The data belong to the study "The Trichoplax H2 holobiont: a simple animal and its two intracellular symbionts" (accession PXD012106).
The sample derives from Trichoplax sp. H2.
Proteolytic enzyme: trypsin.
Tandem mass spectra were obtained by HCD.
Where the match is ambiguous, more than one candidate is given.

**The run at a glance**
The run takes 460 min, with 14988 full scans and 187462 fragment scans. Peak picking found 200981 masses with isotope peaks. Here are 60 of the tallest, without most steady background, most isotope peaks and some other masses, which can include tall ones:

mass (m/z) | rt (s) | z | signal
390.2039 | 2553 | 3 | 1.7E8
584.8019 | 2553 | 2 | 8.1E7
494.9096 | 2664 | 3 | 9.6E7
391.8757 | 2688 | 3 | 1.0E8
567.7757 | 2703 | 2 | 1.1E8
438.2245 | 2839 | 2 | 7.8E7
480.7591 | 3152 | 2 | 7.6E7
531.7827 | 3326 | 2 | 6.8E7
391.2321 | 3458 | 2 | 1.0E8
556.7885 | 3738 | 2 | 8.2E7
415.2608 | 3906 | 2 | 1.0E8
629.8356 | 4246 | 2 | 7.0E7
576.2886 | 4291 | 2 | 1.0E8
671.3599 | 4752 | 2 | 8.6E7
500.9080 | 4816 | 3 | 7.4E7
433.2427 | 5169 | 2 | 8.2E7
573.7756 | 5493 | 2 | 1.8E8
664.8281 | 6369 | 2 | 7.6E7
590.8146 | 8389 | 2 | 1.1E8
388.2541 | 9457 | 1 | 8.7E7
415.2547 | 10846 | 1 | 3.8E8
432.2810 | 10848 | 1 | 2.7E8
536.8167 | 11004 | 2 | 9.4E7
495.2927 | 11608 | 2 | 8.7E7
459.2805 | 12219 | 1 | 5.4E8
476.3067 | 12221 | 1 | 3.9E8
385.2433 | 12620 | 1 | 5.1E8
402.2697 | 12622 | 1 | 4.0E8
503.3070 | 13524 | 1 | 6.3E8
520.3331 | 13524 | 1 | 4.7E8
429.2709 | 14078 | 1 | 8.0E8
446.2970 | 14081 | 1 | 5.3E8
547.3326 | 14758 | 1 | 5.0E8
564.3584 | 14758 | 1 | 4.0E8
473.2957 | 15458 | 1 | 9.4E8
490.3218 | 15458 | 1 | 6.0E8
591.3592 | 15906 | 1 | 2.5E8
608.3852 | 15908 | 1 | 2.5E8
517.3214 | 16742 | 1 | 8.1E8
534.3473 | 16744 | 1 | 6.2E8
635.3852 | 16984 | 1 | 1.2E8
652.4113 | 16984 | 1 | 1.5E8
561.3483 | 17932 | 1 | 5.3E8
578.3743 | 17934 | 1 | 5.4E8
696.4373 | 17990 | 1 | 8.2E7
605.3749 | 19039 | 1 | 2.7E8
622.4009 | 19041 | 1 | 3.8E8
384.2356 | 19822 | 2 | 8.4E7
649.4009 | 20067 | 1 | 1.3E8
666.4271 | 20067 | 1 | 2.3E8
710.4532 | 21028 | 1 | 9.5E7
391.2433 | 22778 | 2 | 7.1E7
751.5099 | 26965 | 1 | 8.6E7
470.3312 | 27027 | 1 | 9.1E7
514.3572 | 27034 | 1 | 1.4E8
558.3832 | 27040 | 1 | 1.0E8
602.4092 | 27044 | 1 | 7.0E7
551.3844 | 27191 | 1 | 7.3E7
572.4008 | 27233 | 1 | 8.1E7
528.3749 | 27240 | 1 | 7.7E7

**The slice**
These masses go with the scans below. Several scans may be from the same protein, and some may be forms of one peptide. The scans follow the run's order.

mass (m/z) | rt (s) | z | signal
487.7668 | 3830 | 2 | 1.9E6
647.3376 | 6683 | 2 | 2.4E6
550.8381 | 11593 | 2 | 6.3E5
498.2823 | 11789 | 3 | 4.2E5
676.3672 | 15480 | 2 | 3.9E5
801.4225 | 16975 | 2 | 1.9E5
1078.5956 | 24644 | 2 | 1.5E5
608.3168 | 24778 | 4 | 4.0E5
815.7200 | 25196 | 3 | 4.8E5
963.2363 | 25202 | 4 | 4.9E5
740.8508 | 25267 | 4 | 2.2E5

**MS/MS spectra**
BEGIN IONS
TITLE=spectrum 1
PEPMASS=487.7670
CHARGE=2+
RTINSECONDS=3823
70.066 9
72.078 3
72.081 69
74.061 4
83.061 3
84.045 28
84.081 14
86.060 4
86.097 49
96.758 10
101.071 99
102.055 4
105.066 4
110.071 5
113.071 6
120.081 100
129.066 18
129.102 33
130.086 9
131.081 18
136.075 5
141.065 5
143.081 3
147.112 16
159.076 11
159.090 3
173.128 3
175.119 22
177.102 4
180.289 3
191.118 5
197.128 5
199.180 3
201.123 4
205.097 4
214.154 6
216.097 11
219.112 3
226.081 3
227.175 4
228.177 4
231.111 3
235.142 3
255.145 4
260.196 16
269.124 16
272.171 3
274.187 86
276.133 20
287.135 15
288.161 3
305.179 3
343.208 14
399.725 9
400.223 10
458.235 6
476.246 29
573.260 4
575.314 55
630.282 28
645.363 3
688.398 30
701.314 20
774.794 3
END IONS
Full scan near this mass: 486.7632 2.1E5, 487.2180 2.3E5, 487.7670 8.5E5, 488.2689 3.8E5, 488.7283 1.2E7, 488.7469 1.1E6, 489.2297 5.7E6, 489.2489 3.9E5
What it could be:
* ASQIVSDVR 0.99
From: dynamin GTPase (TRIADDRAFT_20368, B3RIM2, Trichoplax adhaerens)
Fragment matches:
101.07: Imm-Q
274.19: y2
72.08: Imm-V
575.31: y5
86.10: Imm-L/I
688.40: y6
476.25: y4
84.05: Imm-Q-NH3
175.12: y1
131.08: a2
269.12: b3-H2O
287.14: b3
216.10: int. SQ
159.08: b2
400.22: b4
399.73: y7-H2O++
458.24: y4-H2O
141.07: b2-H2O
288.16: y5++

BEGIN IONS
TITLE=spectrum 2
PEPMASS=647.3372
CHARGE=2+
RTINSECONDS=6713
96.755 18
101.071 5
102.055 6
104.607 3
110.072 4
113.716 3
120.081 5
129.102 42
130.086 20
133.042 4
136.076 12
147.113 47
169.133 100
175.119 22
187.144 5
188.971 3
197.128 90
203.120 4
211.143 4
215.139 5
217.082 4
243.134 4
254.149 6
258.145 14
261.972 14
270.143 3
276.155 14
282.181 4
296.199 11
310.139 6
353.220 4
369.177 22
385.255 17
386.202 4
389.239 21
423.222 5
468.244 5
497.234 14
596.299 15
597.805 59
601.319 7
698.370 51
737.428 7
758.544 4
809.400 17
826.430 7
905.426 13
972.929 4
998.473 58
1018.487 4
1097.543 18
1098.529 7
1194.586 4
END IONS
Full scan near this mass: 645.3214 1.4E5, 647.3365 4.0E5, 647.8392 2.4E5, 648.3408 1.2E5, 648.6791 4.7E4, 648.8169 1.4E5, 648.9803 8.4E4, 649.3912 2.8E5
What it could be:
* VPVGDQPPDIEK 0.99
From: dynamin GTPase (TRIADDRAFT_20368, B3RIM2, Trichoplax adhaerens)
Fragment matches:
169.13: a2
197.13: b2
597.81: y11++
998.47: y9
698.37: y6
147.11: y1
129.10: y1-H2O
369.18: int. PVGD
389.24: y3
130.09: y1-NH3
1097.54: y10
809.40: y7-NH3
596.30: b6
276.16: y2
258.15: y2-H2O
497.23: int. PVGDQ
905.43: b9
296.20: b3
826.43: y7
601.32: y5
310.14: int. PPD
102.06: Imm-E
254.15: int. PVG
101.07: Imm-Q
468.24: b5
215.14: int. IE-CO
423.22: int. PPDI
243.13: int. IE
353.22: b4
1194.59: y11

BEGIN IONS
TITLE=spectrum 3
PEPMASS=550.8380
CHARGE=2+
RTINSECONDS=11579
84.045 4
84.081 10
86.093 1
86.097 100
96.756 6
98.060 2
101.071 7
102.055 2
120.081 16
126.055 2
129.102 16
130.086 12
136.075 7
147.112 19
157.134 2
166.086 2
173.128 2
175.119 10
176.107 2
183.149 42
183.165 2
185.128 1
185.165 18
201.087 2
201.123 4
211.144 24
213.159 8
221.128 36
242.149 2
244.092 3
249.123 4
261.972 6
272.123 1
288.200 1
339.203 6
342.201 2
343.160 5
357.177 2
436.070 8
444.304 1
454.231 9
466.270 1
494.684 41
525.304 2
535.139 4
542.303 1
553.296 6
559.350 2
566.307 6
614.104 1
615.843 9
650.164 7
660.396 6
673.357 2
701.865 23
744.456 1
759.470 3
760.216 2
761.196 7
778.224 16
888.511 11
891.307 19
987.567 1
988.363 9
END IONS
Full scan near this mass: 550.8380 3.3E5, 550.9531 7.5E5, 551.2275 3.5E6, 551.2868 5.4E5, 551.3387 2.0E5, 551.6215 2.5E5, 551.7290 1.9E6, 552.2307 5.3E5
What it could be:
* IVEVTSALLR 0.99
From: dynamin GTPase (TRIADDRAFT_20368, B3RIM2, Trichoplax adhaerens)
Fragment matches:
86.10: Imm-L/I
185.17: a2
888.51: y8
175.12: y1
213.16: b2
660.40: y6
84.05: Imm-E-H2O
759.47: y7
342.20: b3
102.06: Imm-E
559.35: y5
987.57: y9
288.20: y2

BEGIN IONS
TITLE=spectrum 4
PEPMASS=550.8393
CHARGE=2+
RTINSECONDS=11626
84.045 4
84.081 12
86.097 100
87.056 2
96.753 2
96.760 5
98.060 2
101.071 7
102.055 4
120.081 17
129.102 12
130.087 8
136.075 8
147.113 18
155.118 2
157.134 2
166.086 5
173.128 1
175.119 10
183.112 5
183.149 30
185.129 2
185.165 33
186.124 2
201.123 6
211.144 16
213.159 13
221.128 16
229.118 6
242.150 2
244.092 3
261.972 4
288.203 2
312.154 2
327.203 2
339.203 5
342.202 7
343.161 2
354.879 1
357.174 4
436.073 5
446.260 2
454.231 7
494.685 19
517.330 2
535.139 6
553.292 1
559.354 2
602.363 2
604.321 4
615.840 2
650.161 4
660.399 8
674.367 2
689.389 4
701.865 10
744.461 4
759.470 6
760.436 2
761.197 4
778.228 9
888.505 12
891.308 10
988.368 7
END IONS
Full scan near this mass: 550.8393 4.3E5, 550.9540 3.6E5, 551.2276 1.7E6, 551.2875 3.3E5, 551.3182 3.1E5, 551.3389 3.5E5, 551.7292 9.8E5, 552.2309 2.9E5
Same precursor as scan 3. Shared peaks include scan 3's b2, b3, y1, y2, y5, y6, y7 and y8.
What it could be:
* IVEVTSALLR 0.99
From: dynamin GTPase (TRIADDRAFT_20368, B3RIM2, Trichoplax adhaerens)
Fragment matches:
86.10: Imm-L/I
185.17: a2
213.16: b2
888.51: y8
175.12: y1
660.40: y6
342.20: b3
759.47: y7
102.06: Imm-E
84.05: Imm-E-H2O
559.35: y5
288.20: y2

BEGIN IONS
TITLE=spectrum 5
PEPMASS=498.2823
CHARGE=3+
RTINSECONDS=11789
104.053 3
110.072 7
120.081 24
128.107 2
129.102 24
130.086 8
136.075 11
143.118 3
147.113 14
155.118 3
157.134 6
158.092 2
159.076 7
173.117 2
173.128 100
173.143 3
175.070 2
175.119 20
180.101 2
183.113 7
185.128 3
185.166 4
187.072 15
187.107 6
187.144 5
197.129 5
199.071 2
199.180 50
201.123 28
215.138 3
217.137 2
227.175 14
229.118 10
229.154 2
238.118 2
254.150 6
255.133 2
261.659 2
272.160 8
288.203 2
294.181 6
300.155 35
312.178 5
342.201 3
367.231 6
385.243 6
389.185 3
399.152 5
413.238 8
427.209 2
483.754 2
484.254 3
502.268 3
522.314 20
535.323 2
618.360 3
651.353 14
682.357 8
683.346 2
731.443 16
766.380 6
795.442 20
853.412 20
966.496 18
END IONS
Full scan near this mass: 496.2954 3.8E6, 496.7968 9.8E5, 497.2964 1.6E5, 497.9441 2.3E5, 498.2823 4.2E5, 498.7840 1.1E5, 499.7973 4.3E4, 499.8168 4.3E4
What it could be: unknown

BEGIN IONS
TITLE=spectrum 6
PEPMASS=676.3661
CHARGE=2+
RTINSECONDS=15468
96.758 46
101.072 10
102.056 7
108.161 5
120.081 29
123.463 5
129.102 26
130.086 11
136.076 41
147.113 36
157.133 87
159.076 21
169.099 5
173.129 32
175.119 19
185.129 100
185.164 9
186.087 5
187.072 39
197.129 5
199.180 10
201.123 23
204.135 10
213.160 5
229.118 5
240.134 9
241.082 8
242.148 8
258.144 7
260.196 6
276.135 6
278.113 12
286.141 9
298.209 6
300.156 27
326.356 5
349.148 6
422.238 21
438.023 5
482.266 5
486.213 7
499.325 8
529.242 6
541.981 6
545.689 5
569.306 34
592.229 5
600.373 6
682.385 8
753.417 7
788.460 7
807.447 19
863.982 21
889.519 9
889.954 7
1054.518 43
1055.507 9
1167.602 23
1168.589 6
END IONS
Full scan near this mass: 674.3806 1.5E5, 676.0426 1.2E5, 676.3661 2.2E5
What it could be:
* IALGDEAIFFQK 0.99
From: dynamin GTPase (TRIADDRAFT_20368, B3RIM2, Trichoplax adhaerens)
Fragment matches:
185.13: b2
157.13: a2
1054.52: y9
147.11: y1
569.31: y4
120.08: Imm-F
129.10: y1-H2O
1167.60: y10
422.24: y3
130.09: y1-NH3
101.07: Imm-Q
286.14: int. LGD
682.39: y5
242.15: int. ALG
102.06: Imm-E
753.42: y6
258.14: y2-NH3
298.21: b3
276.14: int. FQ

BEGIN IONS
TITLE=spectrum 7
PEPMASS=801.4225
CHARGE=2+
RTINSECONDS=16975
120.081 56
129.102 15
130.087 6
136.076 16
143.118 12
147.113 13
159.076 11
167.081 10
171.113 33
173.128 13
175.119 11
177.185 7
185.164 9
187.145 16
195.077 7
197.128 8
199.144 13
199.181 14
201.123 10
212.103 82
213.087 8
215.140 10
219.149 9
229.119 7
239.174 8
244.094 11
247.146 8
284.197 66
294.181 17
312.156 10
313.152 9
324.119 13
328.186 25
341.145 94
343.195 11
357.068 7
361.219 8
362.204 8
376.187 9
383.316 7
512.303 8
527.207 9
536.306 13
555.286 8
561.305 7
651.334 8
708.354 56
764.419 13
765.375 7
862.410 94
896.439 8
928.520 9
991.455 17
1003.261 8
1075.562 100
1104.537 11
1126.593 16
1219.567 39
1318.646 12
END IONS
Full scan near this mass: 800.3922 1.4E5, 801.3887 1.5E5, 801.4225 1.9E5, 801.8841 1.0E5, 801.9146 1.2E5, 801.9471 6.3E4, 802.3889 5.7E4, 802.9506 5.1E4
What it could be: unknown
Seems to contain ions of: DAPNEPDVLDIEFK, charge 2, m/z 801.38; its peaks: y1 147.11, y2 294.18, b5 527.21, y4 536.31, y5 651.33, y6 764.42, y9 1075.56, y11 1318.65

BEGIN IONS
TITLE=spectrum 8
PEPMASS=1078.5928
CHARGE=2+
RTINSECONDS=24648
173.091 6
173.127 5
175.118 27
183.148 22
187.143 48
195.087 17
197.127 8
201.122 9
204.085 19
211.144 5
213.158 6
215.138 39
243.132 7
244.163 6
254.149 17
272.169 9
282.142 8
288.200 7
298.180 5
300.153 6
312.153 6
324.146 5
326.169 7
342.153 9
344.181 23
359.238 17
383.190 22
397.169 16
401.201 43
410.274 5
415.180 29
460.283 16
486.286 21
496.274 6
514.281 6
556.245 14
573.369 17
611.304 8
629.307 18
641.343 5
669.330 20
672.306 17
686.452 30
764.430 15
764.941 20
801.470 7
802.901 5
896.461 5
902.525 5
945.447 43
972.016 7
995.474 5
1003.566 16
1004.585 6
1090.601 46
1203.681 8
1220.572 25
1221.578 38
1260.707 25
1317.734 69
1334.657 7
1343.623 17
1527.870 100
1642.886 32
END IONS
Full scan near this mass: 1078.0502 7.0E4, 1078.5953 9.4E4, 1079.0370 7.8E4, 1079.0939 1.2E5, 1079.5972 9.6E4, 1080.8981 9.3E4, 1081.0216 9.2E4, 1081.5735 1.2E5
What it could be:
* TLEGIDPLGGLSTTDILTAIR 0.99
From: dynamin GTPase (TRIADDRAFT_20368, B3RIM2, Trichoplax adhaerens)
Fragment matches:
1527.87: y15
1317.73: y13
187.14: a2
1090.60: y10
401.20: b4
215.14: b2
1642.89: y16
686.45: y6
415.18: int. EGID
175.12: y1
1260.71: y12
344.18: b3
183.15: int. PL-CO
383.19: b4-H2O
486.29: a5
629.31: b6
359.24: y3
573.37: y5
460.28: y4
1003.57: y9
764.43: y15++
201.12: int. LS
1203.68: y11
197.13: b2-H2O
282.14: int. LEG-H2O
611.30: b6-H2O
288.20: y2
326.17: b3-H2O
243.13: int. LE
801.47: y7
514.28: b5
496.27: b5-H2O
173.09: int. TA
300.15: int. LEG
173.13: int. LS-CO
211.14: int. PL
896.46: b9
902.53: y8

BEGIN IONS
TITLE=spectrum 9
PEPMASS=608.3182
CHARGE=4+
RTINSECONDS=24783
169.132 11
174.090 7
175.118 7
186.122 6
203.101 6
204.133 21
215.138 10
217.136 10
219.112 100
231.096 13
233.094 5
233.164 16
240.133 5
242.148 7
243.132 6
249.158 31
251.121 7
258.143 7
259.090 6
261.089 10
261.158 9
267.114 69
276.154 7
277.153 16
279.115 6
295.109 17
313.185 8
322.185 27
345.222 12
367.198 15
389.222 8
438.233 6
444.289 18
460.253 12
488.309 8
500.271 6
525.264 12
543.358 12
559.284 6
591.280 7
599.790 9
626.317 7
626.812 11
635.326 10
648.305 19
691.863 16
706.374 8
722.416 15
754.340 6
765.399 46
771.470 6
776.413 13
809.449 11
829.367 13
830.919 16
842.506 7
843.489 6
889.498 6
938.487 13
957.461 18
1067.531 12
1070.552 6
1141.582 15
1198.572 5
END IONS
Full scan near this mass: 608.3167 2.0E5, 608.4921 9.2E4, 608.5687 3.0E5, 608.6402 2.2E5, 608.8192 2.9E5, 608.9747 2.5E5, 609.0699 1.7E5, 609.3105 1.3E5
What it could be:
* LYIKEEITELMEESPHVIEK 0.99
From: dynamin GTPase (TRIADDRAFT_20368, B3RIM2, Trichoplax adhaerens)
Fragment matches:
249.16: a2
277.15: b2
722.42: y6
776.41: b6
938.49: y8
1067.53: y9
525.26: y9-H2O++
809.45: y7
599.79: y10++
313.19: y5++
488.31: y4
591.28: y10-NH3++
258.14: y2-H2O
276.15: y2
500.27: int. IKEE
889.50: b7
1198.57: y10
Probable second peptide in the scan: YMFLQAIKDEFAYGK, charge 3, m/z 608.64; its peaks: y2 204.13, b2 295.11, y3 367.20, y4 438.23, y7 829.37, y8 957.46, y9 1070.55, y10 1141.58

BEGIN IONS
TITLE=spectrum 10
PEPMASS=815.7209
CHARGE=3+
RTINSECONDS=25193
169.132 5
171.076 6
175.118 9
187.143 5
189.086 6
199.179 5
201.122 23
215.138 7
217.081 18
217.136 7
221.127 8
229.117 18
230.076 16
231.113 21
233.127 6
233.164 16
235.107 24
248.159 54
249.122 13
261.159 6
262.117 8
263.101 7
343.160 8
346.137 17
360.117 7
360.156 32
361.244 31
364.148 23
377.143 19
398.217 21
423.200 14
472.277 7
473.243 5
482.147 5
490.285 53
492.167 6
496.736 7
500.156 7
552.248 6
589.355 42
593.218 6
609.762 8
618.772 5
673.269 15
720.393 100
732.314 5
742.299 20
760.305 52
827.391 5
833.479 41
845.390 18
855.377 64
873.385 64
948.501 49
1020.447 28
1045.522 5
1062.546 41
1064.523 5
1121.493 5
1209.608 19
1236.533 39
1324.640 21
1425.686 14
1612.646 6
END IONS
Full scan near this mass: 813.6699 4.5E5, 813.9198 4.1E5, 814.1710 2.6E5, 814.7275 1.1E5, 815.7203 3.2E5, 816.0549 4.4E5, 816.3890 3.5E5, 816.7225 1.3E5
What it could be:
* FLHC(cam)DSIFTDFNDIMVEITK 0.99
From: dynamin GTPase (TRIADDRAFT_20368, B3RIM2, Trichoplax adhaerens)
Fragment matches:
720.39: y6
855.38: b7-H2O
873.39: b7
248.16: y2
490.29: y4
760.31: b6
948.50: y8
589.36: y5
833.48: y7
1062.55: y9
1236.53: b10
360.16: int. DIM
361.24: y3
1020.45: b8
235.11: int. DF-CO
364.15: int. FTD
201.12: int. SI
398.22: b3
1324.64: y11
231.11: int. MV
742.30: b6-H2O
1209.61: y10
377.14: int. DFN
845.39: a7
229.12: int. DI
217.08: int. TD
346.14: int. FTD-H2O
230.08: int. ND
233.16: a2
673.27: b5
1425.69: y12
249.12: int. FT
262.12: int. FN
221.13: int. FT-CO
343.16: int. NDI
609.76: b10-H2O++
472.28: y4-H2O
263.10: int. DF
500.16: int. HC(cam)DS
215.14: int. IT
492.17: int. DFND
1612.65: b13
261.16: b2
552.25: b9-H2O++
189.09: int. TD-CO
473.24: int. IMVE
732.31: a6
1121.49: b9
618.77: b10++
1045.52: y9-NH3
187.14: int. IT-CO

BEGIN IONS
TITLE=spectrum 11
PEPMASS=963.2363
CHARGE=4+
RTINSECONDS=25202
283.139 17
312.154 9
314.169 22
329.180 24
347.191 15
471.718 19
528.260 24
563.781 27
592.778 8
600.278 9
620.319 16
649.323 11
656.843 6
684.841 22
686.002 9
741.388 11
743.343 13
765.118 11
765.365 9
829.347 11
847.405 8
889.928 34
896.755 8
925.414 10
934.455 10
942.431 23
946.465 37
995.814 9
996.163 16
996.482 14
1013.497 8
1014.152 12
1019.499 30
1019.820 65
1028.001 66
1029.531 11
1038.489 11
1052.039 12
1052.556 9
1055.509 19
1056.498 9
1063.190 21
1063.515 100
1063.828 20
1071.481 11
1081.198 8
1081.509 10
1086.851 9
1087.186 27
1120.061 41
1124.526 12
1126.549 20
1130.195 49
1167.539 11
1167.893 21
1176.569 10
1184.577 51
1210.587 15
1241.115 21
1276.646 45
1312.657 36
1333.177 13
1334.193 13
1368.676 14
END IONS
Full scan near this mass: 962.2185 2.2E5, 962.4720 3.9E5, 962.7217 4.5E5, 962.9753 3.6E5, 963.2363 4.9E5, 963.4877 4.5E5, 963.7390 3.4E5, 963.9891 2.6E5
What it could be:
* LEPANSMVDNLIAIELAYINTNHPDFASGHEIIAR isolated at M+1 0.90
From: dynamin GTPase (TRIADDRAFT_20368, B3RIM2, Trichoplax adhaerens)
Fragment matches:
1063.52: y19++
1028.00: y18++
1184.58: b11
1276.65: y23++
1120.06: y20++
946.47: y17++
1312.66: y12
889.93: y16++
1019.50: y18-NH3++
329.18: int. INT
314.17: int. AIE
1241.12: y22++
1126.55: b31+++
283.14: int. PAN
1368.68: b13
1333.18: y24++
743.34: b7
1071.48: b10
1167.54: b11-NH3
600.28: int. PANSMV
656.84: y12++

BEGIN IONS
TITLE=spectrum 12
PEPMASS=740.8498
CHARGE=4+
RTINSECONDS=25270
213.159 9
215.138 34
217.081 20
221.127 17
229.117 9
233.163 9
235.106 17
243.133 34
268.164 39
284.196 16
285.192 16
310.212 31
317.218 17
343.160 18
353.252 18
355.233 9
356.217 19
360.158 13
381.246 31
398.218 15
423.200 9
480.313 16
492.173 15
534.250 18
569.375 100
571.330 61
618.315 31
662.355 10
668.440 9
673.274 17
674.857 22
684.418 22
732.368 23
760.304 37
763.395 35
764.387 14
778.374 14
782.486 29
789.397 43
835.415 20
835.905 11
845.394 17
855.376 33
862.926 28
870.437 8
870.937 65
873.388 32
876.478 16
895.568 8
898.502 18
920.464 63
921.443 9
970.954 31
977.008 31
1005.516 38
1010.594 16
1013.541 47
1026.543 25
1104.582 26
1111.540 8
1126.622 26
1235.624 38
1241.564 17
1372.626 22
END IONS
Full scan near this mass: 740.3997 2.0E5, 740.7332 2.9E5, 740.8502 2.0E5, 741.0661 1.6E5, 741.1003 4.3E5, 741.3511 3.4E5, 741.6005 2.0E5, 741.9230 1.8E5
Compared with scan 10, this peptide measures about 515.23 Da heavier. Recurring here: that scan's b3, b5, b6 and b7. Shifted by that mass: that scan's y2 to 763.40 (y6 here), y3 to 876.48 (y7 here), y4 to 1005.52 (y8 here), y5 to 1104.58 (y9 here), y6 to 1235.62 (y10 here).
What it could be:
* FLHC(cam)DSIFTDFNDIMVEITKETER 0.99
From: dynamin GTPase (TRIADDRAFT_20368, B3RIM2, Trichoplax adhaerens)
Fragment matches:
789.40: y13++
1235.62: y10
1005.52: y8
760.30: b6
763.40: y6
855.38: b7-H2O
873.39: b7
618.32: y10++
970.95: y16++
862.93: y14++
1104.58: y9
732.37: y12++
674.86: y11++
534.25: y4
343.16: int. NDI
673.27: b5
845.39: a7
876.48: y7
492.17: int. DFND
398.22: b3
360.16: int. DIM
233.16: a2

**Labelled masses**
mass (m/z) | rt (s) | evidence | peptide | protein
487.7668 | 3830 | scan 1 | ASQIVSDVR | dynamin GTPase (B3RIM2)
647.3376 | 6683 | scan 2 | VPVGDQPPDIEK | dynamin GTPase (B3RIM2)
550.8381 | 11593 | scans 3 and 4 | IVEVTSALLR | dynamin GTPase (B3RIM2)
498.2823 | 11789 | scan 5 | unassigned | -
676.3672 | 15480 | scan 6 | IALGDEAIFFQK | dynamin GTPase (B3RIM2)
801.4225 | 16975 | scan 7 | unassigned | -
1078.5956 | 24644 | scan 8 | TLEGIDPLGGLSTTDILTAIR | dynamin GTPase (B3RIM2)
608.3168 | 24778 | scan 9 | LYIKEEITELMEESPHVIEK | dynamin GTPase (B3RIM2)
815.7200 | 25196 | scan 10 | FLHC(cam)DSIFTDFNDIMVEITK | dynamin GTPase (B3RIM2)
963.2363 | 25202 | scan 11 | LEPANSMVDNLIAIELAYINTNHPDFASGHEIIAR isolated at M+1 | dynamin GTPase (B3RIM2)
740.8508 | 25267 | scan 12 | FLHC(cam)DSIFTDFNDIMVEITKETER | dynamin GTPase (B3RIM2)

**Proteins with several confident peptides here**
- Scans 1, 2, 3, 4, 6, 8, 9, 10, 11 and 12: 9 peptides of dynamin GTPase (TRIADDRAFT_20368, B3RIM2, Trichoplax adhaerens). These scans cover residues 89-112, 148-159, 255-266, 372-392, 456-465, 468-502, 622-641 and 655-663 of its 668 residues.